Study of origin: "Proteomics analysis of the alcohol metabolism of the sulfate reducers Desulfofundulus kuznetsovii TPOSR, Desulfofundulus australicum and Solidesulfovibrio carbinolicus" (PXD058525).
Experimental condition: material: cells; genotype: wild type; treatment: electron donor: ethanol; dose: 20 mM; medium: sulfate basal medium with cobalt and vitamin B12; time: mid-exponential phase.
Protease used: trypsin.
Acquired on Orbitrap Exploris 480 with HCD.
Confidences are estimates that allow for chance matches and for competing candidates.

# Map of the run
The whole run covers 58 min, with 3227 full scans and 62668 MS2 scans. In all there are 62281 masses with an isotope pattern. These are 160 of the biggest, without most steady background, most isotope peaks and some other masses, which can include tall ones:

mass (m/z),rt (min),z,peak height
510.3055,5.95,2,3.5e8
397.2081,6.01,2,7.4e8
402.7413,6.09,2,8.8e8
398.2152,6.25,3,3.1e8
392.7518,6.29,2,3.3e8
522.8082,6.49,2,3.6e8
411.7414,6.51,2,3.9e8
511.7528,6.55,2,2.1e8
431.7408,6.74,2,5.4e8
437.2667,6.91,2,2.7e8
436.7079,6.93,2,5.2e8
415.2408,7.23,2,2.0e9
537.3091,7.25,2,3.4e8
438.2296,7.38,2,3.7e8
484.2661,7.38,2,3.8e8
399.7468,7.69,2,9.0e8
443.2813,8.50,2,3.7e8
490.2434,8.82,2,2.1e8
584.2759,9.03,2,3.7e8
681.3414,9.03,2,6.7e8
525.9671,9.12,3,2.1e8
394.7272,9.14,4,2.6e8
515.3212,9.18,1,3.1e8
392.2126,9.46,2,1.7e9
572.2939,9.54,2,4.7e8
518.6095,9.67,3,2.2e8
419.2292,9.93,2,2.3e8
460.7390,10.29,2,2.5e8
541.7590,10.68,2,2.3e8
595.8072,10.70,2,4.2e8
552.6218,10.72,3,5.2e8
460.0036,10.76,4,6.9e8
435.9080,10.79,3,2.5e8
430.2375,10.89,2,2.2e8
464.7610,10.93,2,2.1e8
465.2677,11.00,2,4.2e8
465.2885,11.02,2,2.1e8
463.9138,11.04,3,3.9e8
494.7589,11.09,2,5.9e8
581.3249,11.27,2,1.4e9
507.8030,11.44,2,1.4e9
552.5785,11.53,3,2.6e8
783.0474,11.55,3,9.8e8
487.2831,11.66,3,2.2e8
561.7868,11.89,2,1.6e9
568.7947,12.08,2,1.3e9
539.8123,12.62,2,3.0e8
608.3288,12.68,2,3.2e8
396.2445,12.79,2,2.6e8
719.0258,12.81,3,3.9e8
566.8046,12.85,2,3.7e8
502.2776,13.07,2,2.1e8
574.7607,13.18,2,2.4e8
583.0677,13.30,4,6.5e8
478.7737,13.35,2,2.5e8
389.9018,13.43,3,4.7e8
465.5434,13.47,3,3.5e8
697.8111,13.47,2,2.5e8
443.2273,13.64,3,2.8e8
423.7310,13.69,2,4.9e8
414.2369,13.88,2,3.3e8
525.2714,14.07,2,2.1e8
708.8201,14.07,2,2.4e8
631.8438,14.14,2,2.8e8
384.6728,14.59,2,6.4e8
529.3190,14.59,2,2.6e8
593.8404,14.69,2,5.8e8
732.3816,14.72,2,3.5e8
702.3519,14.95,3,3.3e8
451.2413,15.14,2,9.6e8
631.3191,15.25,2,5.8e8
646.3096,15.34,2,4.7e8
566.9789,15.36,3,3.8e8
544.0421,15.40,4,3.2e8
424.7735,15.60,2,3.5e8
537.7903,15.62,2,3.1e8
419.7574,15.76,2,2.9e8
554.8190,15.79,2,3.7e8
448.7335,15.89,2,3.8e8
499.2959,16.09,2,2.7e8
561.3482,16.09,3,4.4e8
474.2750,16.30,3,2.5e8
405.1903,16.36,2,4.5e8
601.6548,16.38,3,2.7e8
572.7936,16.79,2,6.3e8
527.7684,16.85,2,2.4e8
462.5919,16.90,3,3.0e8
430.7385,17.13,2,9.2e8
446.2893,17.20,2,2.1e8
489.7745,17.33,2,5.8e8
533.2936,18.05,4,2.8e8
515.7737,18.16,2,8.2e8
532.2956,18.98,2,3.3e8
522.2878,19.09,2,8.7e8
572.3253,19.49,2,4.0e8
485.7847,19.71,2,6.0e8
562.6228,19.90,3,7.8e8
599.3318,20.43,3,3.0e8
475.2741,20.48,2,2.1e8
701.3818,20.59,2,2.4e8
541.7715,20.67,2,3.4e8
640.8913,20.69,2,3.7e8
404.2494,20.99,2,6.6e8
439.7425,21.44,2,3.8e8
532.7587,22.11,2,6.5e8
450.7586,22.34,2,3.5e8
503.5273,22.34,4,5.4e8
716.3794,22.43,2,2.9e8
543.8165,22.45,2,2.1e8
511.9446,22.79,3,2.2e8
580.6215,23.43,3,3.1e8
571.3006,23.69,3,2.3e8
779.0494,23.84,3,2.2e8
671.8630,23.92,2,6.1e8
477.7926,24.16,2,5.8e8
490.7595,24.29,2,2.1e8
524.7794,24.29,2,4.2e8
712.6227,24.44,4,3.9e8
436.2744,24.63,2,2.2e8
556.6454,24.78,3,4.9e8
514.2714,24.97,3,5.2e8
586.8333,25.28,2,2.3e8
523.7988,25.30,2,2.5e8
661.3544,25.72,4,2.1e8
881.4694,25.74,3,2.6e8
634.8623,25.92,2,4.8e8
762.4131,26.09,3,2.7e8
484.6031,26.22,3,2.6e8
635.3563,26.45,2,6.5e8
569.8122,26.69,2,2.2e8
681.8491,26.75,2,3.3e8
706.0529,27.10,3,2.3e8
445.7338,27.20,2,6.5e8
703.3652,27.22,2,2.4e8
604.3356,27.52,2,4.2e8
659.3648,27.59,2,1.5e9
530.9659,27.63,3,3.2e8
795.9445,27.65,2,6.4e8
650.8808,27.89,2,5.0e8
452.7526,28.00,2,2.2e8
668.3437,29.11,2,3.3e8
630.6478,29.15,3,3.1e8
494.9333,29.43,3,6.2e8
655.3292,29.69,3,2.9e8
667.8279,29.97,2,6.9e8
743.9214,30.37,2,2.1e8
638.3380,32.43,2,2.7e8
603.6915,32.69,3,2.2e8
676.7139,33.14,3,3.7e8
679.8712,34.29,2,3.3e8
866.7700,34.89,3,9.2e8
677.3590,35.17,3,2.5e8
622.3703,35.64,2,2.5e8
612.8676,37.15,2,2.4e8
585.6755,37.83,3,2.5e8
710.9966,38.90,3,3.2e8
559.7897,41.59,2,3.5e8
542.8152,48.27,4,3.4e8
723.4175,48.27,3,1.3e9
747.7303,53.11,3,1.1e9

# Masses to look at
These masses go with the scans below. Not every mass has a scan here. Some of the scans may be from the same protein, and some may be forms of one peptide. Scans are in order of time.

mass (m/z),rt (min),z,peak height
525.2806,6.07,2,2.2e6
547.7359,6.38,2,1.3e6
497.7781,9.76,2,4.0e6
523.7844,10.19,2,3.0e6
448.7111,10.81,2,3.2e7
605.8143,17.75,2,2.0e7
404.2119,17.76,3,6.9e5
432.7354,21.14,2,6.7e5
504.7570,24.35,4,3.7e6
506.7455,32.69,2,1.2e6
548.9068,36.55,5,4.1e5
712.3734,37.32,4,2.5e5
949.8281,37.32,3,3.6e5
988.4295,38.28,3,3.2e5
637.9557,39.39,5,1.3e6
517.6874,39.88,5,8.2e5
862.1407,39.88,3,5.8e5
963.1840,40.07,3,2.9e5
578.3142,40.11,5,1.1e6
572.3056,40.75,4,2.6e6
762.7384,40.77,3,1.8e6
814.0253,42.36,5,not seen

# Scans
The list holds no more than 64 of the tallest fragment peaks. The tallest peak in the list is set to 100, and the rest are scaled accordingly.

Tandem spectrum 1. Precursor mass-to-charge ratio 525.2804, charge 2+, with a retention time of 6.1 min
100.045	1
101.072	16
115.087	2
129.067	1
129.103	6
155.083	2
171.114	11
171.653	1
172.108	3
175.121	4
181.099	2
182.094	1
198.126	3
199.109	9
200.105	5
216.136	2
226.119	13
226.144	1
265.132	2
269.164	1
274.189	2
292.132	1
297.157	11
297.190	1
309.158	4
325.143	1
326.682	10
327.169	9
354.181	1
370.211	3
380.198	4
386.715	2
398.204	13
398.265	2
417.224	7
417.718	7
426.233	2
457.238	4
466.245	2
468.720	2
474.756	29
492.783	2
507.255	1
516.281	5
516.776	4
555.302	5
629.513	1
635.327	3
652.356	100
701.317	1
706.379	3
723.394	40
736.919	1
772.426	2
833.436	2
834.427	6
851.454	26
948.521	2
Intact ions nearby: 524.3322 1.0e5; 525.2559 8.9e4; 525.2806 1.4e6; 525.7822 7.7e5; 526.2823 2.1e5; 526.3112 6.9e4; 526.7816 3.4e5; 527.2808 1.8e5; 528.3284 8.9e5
Labelled peaks:
- 175.121: y1
- 274.189: y2
- 555.302: y5
- 652.356: y6
- 326.682: y6(2+)
- 723.394: y7
- 851.454: y8
- 426.233: y8(2+)
- 474.756: y9(2+)
- 199.109: b2
- 327.169: b3
- 398.204: b4
- 635.327: y6-NH3
- 833.436: y8-H2O
- 834.427: y8-NH3
- 417.224: y8-H2O(2+)
- 417.718: y8-NH3(2+)
- 466.245: y9-NH3(2+)
- 181.099: b2-H2O
- 309.158: b3-H2O
- 380.198: b4-H2O
- 171.114: a2
- 370.211: a4
- 516.281: prec-H2O(2+)
- 155.083: internal-PG
- 172.108: internal-QA-CO
- 198.126: internal-PQ-CO
- 200.105: internal-QA
- 226.119: internal-PQ
- 297.157: internal-PQA
- 354.181: internal-QAPG
- 101.072: imm(Q)
Likeliest peptide: TPQAPGSHVR
Certainty: 0.99

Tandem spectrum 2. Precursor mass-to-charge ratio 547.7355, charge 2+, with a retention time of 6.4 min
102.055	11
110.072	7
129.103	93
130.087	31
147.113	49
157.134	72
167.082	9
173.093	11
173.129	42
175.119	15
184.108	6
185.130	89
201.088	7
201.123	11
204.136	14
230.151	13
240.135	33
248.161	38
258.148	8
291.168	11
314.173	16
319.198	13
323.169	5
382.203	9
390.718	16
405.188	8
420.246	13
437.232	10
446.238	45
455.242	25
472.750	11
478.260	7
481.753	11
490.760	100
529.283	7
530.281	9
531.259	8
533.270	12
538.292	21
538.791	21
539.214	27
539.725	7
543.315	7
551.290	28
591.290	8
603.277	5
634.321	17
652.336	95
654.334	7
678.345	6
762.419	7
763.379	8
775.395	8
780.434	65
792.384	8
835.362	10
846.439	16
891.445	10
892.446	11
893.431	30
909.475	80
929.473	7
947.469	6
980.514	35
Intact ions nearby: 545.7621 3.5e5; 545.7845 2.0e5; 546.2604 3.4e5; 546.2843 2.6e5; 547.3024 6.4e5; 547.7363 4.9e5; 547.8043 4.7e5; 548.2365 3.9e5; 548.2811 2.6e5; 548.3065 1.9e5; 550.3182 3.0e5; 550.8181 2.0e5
Labelled peaks:
- 147.113: y1
- 204.136: y2
- 291.168: y3
- 591.290: y5
- 835.362: y7
- 129.103: y1-H2O
- 130.087: y1-NH3
- 102.055: imm(E)
- 110.072: imm(H)
Likeliest peptide: QMEDHYSGK
Certainty: 0.90
Likely also present: LAEKTMTATK (2+), giving b2 185.130, y2 248.161, b3 314.173, y3 319.198, y4 420.246, b5 543.315, y5 551.290, y6 652.336, y7 780.434, b8 846.439, y8 909.475, y9 980.514

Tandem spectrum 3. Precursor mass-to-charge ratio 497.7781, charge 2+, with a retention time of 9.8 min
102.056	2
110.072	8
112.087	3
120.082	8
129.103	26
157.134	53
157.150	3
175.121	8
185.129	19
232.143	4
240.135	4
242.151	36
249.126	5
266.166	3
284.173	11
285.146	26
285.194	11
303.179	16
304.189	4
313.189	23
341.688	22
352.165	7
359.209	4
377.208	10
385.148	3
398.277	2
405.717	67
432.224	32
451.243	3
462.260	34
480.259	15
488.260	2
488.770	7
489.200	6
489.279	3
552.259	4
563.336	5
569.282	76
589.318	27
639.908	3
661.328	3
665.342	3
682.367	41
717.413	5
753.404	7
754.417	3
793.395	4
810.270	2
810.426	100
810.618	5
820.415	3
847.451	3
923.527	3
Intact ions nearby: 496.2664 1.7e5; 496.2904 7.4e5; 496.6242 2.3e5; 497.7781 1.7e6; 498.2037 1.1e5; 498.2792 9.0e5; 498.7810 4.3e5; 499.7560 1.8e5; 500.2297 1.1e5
Labelled peaks:
- 175.121: y1
- 232.143: y2
- 303.179: y3
- 432.224: y4
- 569.282: y5
- 285.146: y5(2+)
- 682.367: y6
- 341.688: y6(2+)
- 753.404: y7
- 377.208: y7(2+)
- 810.426: y8
- 405.717: y8(2+)
- 462.260: y9(2+)
- 185.129: b2
- 242.151: b3
- 313.189: b4
- 563.336: b6
- 552.259: y5-NH3
- 665.342: y6-NH3
- 793.395: y8-NH3
- 157.134: a2
- 285.194: a4
- 488.770: prec-H2O(2+)
- 102.056: imm(E)
- 110.072: imm(H)
- 112.087: imm(R-NH3)
Likeliest peptide: ALGALHEAGR
Certainty: 0.99

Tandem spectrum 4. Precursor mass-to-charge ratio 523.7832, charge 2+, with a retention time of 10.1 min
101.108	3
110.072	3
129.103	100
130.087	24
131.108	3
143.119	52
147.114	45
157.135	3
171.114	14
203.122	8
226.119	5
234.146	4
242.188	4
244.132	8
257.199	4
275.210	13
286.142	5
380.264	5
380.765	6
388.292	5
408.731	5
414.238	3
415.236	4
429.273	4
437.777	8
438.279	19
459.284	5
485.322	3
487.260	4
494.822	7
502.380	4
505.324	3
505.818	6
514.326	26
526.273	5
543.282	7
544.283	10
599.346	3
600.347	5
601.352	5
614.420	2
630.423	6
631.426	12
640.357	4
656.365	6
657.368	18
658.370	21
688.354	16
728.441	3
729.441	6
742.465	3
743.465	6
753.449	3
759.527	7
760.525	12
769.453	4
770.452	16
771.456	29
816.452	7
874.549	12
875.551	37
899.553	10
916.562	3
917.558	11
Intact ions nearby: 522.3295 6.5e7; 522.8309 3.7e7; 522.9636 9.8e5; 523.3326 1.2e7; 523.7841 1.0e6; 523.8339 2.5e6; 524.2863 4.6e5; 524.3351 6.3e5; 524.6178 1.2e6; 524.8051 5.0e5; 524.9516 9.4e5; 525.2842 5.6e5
Labelled peaks:
- 147.114: y1
- 234.146: y2
- 688.354: y6
- 816.452: y7
- 408.731: y7(2+)
- 129.103: y1-H2O
- 130.087: y1-NH3
- 203.122: a2
- 101.108: imm(K)
Likeliest peptide: MVKPDLESK
Certainty: 0.98
Likely also present: GLDKEILKK (2+), giving b2 171.114, y2 275.210, b3 286.142, y3 388.292, b4 414.238, b5 543.282, y5 630.423, b6 656.365, b7 769.453

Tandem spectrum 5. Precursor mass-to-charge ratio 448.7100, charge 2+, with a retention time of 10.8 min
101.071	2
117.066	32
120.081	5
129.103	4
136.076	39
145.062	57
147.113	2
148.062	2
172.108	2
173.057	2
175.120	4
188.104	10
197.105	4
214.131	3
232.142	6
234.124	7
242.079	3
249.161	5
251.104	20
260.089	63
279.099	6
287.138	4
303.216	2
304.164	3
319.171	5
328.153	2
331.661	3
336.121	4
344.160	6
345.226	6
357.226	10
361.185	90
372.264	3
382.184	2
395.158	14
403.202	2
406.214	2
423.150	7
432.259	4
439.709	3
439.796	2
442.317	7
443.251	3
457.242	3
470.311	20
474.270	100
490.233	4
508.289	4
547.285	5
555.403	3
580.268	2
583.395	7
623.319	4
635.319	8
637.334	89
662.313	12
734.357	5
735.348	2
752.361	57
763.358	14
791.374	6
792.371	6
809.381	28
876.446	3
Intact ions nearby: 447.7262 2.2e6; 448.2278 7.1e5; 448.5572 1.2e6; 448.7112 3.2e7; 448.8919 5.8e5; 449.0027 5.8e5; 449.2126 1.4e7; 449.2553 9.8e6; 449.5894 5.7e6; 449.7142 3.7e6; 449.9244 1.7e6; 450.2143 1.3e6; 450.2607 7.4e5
Labelled peaks:
- 148.062: y1
- 304.164: y2
- 361.185: y3
- 474.270: y4
- 637.334: y5
- 319.171: y5(2+)
- 752.361: y6
- 809.381: y7
- 145.062: b2
- 260.089: b3
- 423.150: b4
- 287.138: y2-NH3
- 344.160: y3-NH3
- 457.242: y4-NH3
- 734.357: y6-H2O
- 791.374: y7-H2O
- 242.079: b3-H2O
- 117.066: a2
- 395.158: a4
- 439.709: prec-H2O(2+)
- 173.057: internal-GD
- 214.131: internal-GR
- 251.104: internal-DY-CO
- 279.099: internal-DY
- 336.121: internal-GDY
- 136.076: imm(Y)
- 792.371: y7-H2O 13C
Likeliest peptide: SGDYIGRE
Certainty: 0.99

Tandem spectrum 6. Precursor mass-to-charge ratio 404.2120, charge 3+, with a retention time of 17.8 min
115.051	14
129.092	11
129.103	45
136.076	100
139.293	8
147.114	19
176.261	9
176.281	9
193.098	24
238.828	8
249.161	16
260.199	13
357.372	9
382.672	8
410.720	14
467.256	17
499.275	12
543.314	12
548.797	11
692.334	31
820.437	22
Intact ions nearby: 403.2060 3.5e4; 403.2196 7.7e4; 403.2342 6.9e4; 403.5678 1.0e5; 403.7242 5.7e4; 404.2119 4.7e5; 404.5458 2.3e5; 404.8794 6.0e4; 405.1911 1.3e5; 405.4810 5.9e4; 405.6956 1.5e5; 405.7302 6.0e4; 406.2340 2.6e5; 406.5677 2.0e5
Labelled peaks:
- 147.114: y1
- 260.199: y2
- 692.334: y6
- 820.437: y7
- 410.720: y7(2+)
- 467.256: y8(2+)
- 548.797: y9(2+)
- 115.051: b2
- 129.103: y1-H2O
- 136.076: imm(Y)
Likeliest peptide: GGYLKDGMELK
Certainty: 0.99

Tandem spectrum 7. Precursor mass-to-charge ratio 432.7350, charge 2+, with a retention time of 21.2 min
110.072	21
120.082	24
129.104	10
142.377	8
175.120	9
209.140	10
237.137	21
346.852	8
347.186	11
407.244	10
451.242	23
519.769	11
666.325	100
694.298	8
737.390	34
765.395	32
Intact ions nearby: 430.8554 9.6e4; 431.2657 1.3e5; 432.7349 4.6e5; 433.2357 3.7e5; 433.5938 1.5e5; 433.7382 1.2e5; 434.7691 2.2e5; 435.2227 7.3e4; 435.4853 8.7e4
Labelled peaks:
- 175.120: y1
- 666.325: y5
- 765.395: y6
- 120.082: imm(F)
Likeliest peptide: VVENTFR
Certainty: 0.70

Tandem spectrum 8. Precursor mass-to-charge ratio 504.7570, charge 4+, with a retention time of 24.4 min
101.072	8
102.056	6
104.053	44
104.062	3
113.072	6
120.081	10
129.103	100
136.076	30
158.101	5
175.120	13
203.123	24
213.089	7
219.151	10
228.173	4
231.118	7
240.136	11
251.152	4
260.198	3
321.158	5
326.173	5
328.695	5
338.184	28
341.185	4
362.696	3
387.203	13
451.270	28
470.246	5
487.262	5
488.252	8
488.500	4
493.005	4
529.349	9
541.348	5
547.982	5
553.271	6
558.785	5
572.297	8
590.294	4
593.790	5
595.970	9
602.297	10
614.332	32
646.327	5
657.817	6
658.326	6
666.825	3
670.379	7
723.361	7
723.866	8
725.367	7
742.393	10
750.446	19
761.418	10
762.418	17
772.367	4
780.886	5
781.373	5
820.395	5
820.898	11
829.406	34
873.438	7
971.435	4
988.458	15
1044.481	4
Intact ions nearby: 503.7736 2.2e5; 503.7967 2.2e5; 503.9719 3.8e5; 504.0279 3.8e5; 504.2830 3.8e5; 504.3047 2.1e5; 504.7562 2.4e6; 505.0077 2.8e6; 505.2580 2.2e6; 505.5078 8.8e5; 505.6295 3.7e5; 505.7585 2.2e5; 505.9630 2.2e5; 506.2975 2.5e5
Labelled peaks:
- 175.120: y1
- 338.184: y2
- 451.270: y3
- 614.332: y4
- 742.393: y5
- 873.438: y6
- 988.458: y7
- 558.785: y8(2+)
- 602.297: y9(2+)
- 666.825: y10(2+)
- 723.361: y11(2+)
- 780.886: y12(2+)
- 829.406: y13(2+)
- 553.271: y13(3+)
- 595.970: y14(3+)
- 231.118: b2
- 572.297: b10(2+)
- 321.158: y2-NH3
- 725.367: y5-NH3
- 971.435: y7-NH3
- 593.790: y9-NH3(2+)
- 657.817: y10-H2O(2+)
- 772.367: y12-NH3(2+)
- 820.395: y13-H2O(2+)
- 820.898: y13-NH3(2+)
- 203.123: a2
- 213.089: internal-PD
- 228.173: internal-VK
- 326.173: internal-PDL
- 341.185: internal-KPD
- 101.072: imm(Q)
- 102.056: imm(E)
- 104.053: imm(M)
- 136.076: imm(Y)
- 723.866: y11(2+) 13C
Likeliest peptide: MVKPDLESKDMQYLYR
Certainty: 0.99

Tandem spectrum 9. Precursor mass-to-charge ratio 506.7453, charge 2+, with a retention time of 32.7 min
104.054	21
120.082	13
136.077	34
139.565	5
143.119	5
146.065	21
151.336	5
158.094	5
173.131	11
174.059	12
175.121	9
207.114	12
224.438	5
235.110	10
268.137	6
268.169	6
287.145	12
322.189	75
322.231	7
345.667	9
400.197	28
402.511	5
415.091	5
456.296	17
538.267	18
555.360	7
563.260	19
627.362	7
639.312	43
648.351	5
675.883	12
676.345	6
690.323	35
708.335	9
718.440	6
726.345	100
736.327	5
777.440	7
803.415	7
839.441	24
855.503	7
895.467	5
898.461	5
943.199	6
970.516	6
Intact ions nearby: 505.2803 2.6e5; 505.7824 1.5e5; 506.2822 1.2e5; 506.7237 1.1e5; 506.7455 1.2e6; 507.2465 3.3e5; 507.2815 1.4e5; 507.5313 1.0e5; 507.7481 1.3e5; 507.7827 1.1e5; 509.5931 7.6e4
Labelled peaks:
- 175.121: y1
- 322.189: y2
- 538.267: y4
- 639.312: y5
- 726.345: y6
- 839.441: y7
- 174.059: b1
- 287.145: b2
- 158.094: y1-NH3
- 708.335: y6-H2O
- 146.065: a1
- 104.054: imm(M)
- 120.082: imm(F)
Likeliest peptide: (ac)-MLSTTDFR
Certainty: 0.99

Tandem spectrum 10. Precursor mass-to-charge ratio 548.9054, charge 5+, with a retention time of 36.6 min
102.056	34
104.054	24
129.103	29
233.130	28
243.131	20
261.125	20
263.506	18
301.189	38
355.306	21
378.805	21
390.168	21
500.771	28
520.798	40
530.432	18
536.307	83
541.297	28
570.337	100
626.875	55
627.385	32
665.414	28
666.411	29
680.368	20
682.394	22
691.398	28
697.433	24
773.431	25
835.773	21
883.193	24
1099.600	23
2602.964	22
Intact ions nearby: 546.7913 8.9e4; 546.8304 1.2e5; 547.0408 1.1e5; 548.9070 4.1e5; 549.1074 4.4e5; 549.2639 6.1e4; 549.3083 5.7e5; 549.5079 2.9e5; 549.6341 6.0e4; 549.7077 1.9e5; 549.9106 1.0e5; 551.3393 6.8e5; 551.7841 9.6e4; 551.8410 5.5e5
Labelled peaks:
- 301.189: y3
- 665.414: y6
- 520.798: y9(2+)
- 570.337: y10(2+)
- 626.875: y11(2+)
- 691.398: y12(2+)
- 697.433: b6
- 500.771: b9(2+)
- 1099.600: b10
- 680.368: b12(2+)
- 129.103: y1-H2O
- 682.394: y12-H2O(2+)
- 541.297: b10-H2O(2+)
- 233.130: internal-PY-CO
- 261.125: internal-PY
- 390.168: internal-PYE
- 102.056: imm(E)
- 104.054: imm(M)
Likeliest peptide: RGLKIEMDGVPYEIVDFLHVKPGK
Certainty: 0.90

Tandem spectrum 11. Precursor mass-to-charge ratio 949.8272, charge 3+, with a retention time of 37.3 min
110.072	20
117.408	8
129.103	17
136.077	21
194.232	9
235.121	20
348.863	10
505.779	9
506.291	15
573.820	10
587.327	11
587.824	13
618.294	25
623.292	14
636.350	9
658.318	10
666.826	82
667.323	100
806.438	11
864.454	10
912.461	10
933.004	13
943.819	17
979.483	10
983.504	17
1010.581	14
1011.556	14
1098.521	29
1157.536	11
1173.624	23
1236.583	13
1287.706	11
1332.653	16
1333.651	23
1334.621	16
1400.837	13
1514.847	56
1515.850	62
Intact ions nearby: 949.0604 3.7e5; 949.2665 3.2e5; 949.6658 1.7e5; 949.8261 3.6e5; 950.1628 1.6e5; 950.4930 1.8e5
Labelled peaks:
- 912.461: y7
- 983.504: y8
- 1098.521: y9
- 618.294: y10(2+)
- 1332.653: y11
- 666.826: y11(2+)
- 1010.581: b9
- 505.779: b9(2+)
- 1173.624: b10
- 587.327: b10(2+)
- 1514.847: b13
- 806.438: b14(2+)
- 658.318: y11-NH3(2+)
- 943.819: prec-NH3(3+)
- 235.121: internal-PH
- 110.072: imm(H)
- 136.077: imm(Y)
- 587.824: b10(2+) 13C
- 667.323: y11(2+) 13C
- 1333.651: y11 13C
- 1515.850: b13 13C
Likeliest peptide: LGLVRDDLQYILDPHDAYNPSYLR with an M+1 precursor
Certainty: 0.90

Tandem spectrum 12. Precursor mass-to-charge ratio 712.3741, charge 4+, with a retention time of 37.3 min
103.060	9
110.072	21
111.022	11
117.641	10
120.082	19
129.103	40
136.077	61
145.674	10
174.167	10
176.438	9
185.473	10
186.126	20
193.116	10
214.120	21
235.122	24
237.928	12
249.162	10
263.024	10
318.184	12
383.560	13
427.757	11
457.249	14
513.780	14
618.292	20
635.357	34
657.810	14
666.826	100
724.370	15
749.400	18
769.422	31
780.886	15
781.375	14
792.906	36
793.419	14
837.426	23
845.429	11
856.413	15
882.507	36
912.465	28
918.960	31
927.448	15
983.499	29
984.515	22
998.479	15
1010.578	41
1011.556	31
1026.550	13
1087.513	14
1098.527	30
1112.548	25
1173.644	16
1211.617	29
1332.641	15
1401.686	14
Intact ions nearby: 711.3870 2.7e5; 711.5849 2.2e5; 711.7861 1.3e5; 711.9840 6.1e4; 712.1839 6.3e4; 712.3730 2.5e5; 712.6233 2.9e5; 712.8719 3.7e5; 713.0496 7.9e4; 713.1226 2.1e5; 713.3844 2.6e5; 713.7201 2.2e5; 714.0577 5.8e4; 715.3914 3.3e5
Labelled peaks:
- 635.357: y5
- 318.184: y5(2+)
- 749.400: y6
- 912.465: y7
- 983.499: y8
- 1098.527: y9
- 618.292: y10(2+)
- 1332.641: y11
- 666.826: y11(2+)
- 780.886: y13(2+)
- 837.426: y14(2+)
- 918.960: y15(2+)
- 769.422: b7
- 882.507: b8
- 1010.578: b9
- 1173.644: b10
- 657.810: y11-H2O(2+)
- 235.122: internal-PH
- 110.072: imm(H)
- 136.077: imm(Y)
Likeliest peptide: LGLVRDDLQYILDPHDAYNPSYLR
Certainty: 0.99

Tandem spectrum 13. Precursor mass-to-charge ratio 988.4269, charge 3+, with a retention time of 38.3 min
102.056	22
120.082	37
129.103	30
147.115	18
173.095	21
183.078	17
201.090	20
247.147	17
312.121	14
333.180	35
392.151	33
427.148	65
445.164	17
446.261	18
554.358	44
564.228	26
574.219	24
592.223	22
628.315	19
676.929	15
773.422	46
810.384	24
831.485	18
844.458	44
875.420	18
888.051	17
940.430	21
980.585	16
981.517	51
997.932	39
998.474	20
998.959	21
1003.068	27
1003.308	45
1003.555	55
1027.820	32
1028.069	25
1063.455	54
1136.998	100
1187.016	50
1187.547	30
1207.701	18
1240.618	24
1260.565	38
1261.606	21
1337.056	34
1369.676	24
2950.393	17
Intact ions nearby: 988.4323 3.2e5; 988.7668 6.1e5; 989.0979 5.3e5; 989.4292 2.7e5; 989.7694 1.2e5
Labelled peaks:
- 147.115: y1
- 333.180: y3
- 446.261: y4
- 773.422: y8
- 844.458: y9
- 981.517: y10
- 1240.618: y12
- 1369.676: y13
- 810.384: y15(2+)
- 940.430: y17(2+)
- 997.932: y18(2+)
- 1063.455: y19(2+)
- 1136.998: y20(2+)
- 201.090: b2
- 445.164: b4
- 592.223: b5
- 129.103: y1-H2O
- 183.078: b2-H2O
- 312.121: b3-H2O
- 427.148: b4-H2O
- 574.219: b5-H2O
- 102.056: a1
- 173.095: a2
- 247.147: internal-FV
- 392.151: internal-EDF
- 120.082: imm(F)
Likeliest peptide: EAEDFVFMDMESYEQMHAGAAQLGEK
Certainty: 0.99

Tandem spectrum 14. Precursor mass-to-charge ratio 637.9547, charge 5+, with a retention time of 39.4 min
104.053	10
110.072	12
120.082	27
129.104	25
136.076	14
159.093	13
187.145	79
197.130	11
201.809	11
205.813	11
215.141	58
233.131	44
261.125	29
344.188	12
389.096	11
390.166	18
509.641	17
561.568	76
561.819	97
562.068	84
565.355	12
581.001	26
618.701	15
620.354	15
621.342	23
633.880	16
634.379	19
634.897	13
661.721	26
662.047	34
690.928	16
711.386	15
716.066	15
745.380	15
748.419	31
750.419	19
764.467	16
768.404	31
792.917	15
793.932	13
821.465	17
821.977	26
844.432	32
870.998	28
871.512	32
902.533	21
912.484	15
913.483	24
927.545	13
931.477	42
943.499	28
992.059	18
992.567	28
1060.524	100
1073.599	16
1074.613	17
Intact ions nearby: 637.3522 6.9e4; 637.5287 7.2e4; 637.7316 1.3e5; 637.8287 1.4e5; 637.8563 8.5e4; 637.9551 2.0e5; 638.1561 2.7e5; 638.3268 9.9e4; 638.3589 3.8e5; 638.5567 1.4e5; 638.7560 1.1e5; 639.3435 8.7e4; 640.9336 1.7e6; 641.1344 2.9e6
Labelled peaks:
- 620.354: y6
- 902.533: y9
- 565.355: y11(2+)
- 633.880: y12(2+)
- 509.641: y14(3+)
- 821.465: y15(2+)
- 870.998: y16(2+)
- 581.001: y16(3+)
- 927.545: y17(2+)
- 618.701: y17(3+)
- 992.059: y18(2+)
- 661.721: y18(3+)
- 1073.599: y19(2+)
- 716.066: y19(3+)
- 748.419: y20(3+)
- 844.432: b8
- 943.499: b9
- 390.166: internal-PYE
- 104.053: imm(M)
- 110.072: imm(H)
- 120.082: imm(F)
- 136.076: imm(Y)
- 634.379: y12(2+) 13C
- 992.567: y18(2+) 13C
Likeliest peptide: GLKIEMDGVPYEIVDFLHVKPGKGGAFIR
Certainty: 0.90

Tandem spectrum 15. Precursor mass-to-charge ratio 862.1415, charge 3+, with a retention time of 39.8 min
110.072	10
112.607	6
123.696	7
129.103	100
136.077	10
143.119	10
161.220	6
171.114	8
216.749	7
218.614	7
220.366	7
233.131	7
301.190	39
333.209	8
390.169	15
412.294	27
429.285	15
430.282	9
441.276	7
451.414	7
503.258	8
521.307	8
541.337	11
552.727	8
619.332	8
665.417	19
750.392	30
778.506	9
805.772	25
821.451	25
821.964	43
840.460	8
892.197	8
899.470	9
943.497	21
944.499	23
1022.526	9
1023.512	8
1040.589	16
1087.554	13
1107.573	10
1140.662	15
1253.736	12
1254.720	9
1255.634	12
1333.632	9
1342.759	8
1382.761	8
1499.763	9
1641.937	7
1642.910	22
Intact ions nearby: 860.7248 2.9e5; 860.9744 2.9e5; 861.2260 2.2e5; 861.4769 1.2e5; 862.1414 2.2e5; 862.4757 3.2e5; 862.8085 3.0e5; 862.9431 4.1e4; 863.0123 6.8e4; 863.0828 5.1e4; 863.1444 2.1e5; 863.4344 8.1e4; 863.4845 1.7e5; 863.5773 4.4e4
Against scan 10, this peptide measures about 156.09 Da lighter. Recurring here: that scan's y3 and y6. Shifted by that mass: that scan's b6 to 541.337 (b5 here), b10 to 943.497 (b9 here).
Labelled peaks:
- 301.190: y3
- 429.285: y4
- 665.417: y6
- 333.209: y6(2+)
- 778.506: y7
- 1040.589: y9
- 1641.937: y14
- 821.451: y14(2+)
- 1022.526: y18(2+)
- 171.114: b2
- 412.294: b4
- 541.337: b5
- 943.497: b9
- 129.103: y1-H2O
- 1023.512: b10-NH3
- 143.119: a2
- 390.169: internal-PYE
- 110.072: imm(H)
- 136.077: imm(Y)
- 944.499: b9 13C
Likeliest peptide: GLKIEMDGVPYEIVDFLHVKPGK
Certainty: 0.90

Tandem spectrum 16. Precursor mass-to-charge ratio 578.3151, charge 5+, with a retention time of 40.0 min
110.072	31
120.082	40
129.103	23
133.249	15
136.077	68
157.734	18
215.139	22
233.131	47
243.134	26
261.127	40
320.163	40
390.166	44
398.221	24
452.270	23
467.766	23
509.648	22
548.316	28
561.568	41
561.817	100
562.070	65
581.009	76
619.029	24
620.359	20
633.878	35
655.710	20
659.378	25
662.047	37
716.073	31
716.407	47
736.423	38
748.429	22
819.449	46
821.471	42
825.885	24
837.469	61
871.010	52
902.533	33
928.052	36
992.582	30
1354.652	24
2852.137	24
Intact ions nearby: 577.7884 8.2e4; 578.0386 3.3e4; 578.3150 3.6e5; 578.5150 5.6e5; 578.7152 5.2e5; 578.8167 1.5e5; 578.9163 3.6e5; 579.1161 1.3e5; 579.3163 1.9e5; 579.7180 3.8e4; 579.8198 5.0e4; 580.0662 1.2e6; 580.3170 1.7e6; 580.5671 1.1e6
Compared with scan 14, this peptide measures about 298.20 Da lighter. Shared peaks include scan 14's y9, y12(2+), y14(3+), y15(2+), y16(2+), y16(3+), y19(3+) and y20(3+).
Labelled peaks:
- 620.359: y6
- 902.533: y9
- 633.878: y12(2+)
- 509.648: y14(3+)
- 821.471: y15(2+)
- 871.010: y16(2+)
- 581.009: y16(3+)
- 716.073: y19(3+)
- 748.429: y20(3+)
- 243.134: b2
- 215.139: a2
- 398.221: internal-FLH
- 110.072: imm(H)
- 120.082: imm(F)
- 136.077: imm(Y)
- 716.407: y19(3+) 13C
Likeliest peptide: IEMDGVPYEIVDFLHVKPGKGGAFIR
Certainty: 0.90

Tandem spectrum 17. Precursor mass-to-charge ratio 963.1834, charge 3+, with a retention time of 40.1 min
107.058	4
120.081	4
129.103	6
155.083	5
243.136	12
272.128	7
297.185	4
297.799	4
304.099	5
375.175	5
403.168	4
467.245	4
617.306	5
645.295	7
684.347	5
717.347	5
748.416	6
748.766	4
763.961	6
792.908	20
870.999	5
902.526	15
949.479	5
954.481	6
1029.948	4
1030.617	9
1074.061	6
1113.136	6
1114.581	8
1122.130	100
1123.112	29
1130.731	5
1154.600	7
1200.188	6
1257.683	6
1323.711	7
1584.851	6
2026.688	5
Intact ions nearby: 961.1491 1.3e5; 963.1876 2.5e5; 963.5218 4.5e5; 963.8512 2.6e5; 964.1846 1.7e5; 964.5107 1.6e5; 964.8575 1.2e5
The same neutral mass as scan 16, at another charge and at about the same time. The peaks in common include that scan's b2, y9 and y16(2+).
Labelled peaks:
- 902.526: y9
- 1030.617: y10
- 763.961: y14(2+)
- 870.999: y16(2+)
- 1122.130: y20(2+)
- 1200.188: y22(2+)
- 1257.683: y23(2+)
- 243.136: b2
- 645.295: b6
- 1113.136: y20-H2O(2+)
- 1154.600: b21-NH3(2+)
- 155.083: internal-PG
- 304.099: internal-MDG
- 403.168: internal-MDGV
- 717.347: internal-PYEIVD
- 120.081: imm(F)
Likeliest peptide: IEMDGVPYEIVDFLHVKPGKGGAFIR
Certainty: 0.90

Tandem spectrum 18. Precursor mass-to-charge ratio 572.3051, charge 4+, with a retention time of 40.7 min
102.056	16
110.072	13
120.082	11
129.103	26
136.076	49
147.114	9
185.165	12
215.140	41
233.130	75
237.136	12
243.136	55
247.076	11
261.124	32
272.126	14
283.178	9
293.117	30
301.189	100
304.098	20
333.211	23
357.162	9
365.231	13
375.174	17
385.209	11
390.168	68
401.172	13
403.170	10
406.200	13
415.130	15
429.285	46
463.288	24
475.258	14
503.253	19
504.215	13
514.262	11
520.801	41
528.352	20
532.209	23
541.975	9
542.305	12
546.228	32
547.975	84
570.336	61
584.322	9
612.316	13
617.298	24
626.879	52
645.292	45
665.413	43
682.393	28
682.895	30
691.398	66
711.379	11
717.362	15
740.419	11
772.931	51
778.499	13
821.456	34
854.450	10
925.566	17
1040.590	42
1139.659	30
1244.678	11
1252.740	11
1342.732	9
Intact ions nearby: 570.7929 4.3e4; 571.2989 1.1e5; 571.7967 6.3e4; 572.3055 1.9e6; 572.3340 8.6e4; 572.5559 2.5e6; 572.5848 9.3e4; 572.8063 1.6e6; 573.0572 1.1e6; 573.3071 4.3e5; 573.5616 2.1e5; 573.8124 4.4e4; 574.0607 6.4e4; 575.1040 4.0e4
Compared with scan 15, the neutral mass is about 298.21 Da lighter. Shared peaks include scan 15's y3, y4, y6, y6(2+), y7, y9 and y14(2+). Shifted by that mass: scan 15's b9 to 645.292 (b6 here).
Labelled peaks:
- 147.114: y1
- 301.189: y3
- 429.285: y4
- 528.352: y5
- 665.413: y6
- 333.211: y6(2+)
- 778.499: y7
- 925.566: y8
- 463.288: y8(2+)
- 1040.590: y9
- 520.801: y9(2+)
- 1139.659: y10
- 570.336: y10(2+)
- 1252.740: y11
- 626.879: y11(2+)
- 691.398: y12(2+)
- 772.931: y13(2+)
- 821.456: y14(2+)
- 547.975: y14(3+)
- 243.136: b2
- 546.228: b5
- 645.292: b6
- 129.103: y1-H2O
- 283.178: y3-H2O
- 682.393: y12-H2O(2+)
- 682.895: y12-NH3(2+)
- 215.140: a2
- 617.298: a6
- 233.130: internal-PY-CO
- 237.136: internal-HV
- 247.076: internal-MD
- 261.124: internal-PY
- 272.126: internal-DGV
- 293.117: internal-YE
- 304.098: internal-MDG
- 365.231: internal-HVK
- 390.168: internal-PYE
- 403.170: internal-MDGV
- 406.200: internal-YEI
- 475.258: internal-IVDF
- 503.253: internal-PYEI
- 102.056: imm(E)
- 110.072: imm(H)
- 120.082: imm(F)
- 136.076: imm(Y)
Likeliest peptide: IEMDGVPYEIVDFLHVKPGK
Certainty: 0.99

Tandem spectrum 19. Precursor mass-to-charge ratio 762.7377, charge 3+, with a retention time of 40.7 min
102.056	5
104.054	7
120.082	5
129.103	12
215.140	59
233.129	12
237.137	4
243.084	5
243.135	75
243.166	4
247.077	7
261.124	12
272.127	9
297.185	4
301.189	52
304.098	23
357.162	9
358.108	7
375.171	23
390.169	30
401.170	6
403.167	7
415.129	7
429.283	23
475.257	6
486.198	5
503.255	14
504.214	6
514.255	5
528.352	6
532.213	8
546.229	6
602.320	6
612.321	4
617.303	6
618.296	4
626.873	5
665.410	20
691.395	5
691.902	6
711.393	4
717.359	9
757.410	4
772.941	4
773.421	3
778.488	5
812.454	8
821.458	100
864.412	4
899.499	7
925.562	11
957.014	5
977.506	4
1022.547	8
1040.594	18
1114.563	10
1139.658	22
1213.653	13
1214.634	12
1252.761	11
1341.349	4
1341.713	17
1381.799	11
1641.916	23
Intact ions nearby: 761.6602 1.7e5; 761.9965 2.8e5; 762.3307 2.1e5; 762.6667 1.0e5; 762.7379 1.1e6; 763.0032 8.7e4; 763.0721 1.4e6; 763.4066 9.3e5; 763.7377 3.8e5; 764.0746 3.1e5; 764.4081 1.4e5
Same neutral mass as scan 18, at another charge and at about the same time. Recurring here: that scan's y8, y9, y10, y11, y11(2+), y12(2+), y13(2+) and y14(2+).
Labelled peaks:
- 301.189: y3
- 429.283: y4
- 528.352: y5
- 665.410: y6
- 778.488: y7
- 925.562: y8
- 1040.594: y9
- 1139.658: y10
- 1252.761: y11
- 626.873: y11(2+)
- 1381.799: y12
- 691.395: y12(2+)
- 772.941: y13(2+)
- 1641.916: y14
- 821.458: y14(2+)
- 899.499: y16(2+)
- 957.014: y17(2+)
- 1022.547: y18(2+)
- 243.135: b2
- 546.229: b5
- 129.103: y1-H2O
- 812.454: y14-H2O(2+)
- 215.140: a2
- 233.129: internal-PY-CO
- 237.137: internal-HV
- 247.077: internal-MD
- 261.124: internal-PY
- 272.127: internal-DGV
- 304.098: internal-MDG
- 390.169: internal-PYE
- 403.167: internal-MDGV
- 475.257: internal-IVDF
- 503.255: internal-PYEI
- 602.320: internal-PYEIV
- 102.056: imm(E)
- 104.054: imm(M)
- 120.082: imm(F)
- 691.902: y12(2+) 13C
Likeliest peptide: IEMDGVPYEIVDFLHVKPGK
Certainty: 0.99

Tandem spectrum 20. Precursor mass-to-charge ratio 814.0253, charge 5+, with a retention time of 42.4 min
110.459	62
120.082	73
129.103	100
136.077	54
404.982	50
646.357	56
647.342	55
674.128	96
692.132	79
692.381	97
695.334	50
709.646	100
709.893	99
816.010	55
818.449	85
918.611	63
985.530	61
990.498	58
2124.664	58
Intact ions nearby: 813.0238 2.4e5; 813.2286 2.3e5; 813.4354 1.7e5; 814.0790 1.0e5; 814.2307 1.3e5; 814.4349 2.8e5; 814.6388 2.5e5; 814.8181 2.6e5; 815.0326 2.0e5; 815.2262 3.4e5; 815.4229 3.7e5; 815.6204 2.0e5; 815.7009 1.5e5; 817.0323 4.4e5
Labelled peaks: -
Likeliest peptide: not identified

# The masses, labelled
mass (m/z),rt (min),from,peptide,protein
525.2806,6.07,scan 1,TPQAPGSHVR,Uncharacterized protein (A0A4P6HTY1)
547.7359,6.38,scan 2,QMEDHYSGK,Uncharacterized protein (A0A4P6HTY1)
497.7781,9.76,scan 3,ALGALHEAGR,Uncharacterized protein (A0A4P6HTY1)
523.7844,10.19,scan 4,MVKPDLESK,efp
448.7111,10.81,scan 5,SGDYIGRE,efp
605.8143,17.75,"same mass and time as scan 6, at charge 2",GGYLKDGMELK,efp
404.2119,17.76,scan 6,GGYLKDGMELK,efp
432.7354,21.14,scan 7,VVENTFR (uncertain),"efp, if the peptide is right"
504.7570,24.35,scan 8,MVKPDLESKDMQYLYR,efp
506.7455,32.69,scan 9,(ac)-MLSTTDFR,efp
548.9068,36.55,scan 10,RGLKIEMDGVPYEIVDFLHVKPGK,efp
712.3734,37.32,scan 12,LGLVRDDLQYILDPHDAYNPSYLR,Uncharacterized protein (A0A4P6HTY1)
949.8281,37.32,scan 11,LGLVRDDLQYILDPHDAYNPSYLR with an M+1 precursor,Uncharacterized protein (A0A4P6HTY1)
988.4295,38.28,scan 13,EAEDFVFMDMESYEQMHAGAAQLGEK,efp
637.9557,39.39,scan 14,GLKIEMDGVPYEIVDFLHVKPGKGGAFIR,efp
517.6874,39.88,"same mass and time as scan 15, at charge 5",GLKIEMDGVPYEIVDFLHVKPGK,efp
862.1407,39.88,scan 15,GLKIEMDGVPYEIVDFLHVKPGK,efp
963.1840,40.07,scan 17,IEMDGVPYEIVDFLHVKPGKGGAFIR,efp
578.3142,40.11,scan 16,IEMDGVPYEIVDFLHVKPGKGGAFIR,efp
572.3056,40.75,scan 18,IEMDGVPYEIVDFLHVKPGK,efp
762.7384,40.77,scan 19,IEMDGVPYEIVDFLHVKPGK,efp
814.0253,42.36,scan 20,unlabelled,-

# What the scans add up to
- Scans 1, 2, 3, 11 and 12: 4 peptides of Uncharacterized protein (C3Y92_20480, A0A4P6HTY1, Solidesulfovibrio carbinolicus). These scans cover residues 151-160, 385-417 and 612-621 of its 779 residues.
- Scans 4, 5, 6, 8, 9, 10, 13, 14, 15, 16, 17, 18 and 19: 11 peptides of Elongation factor P (efp, A0A4V0YQX5, Solidesulfovibrio carbinolicus). These scans cover residues 1-38, 60-112 and 178-185 of its 185 residues. Scan 7 may belong here too.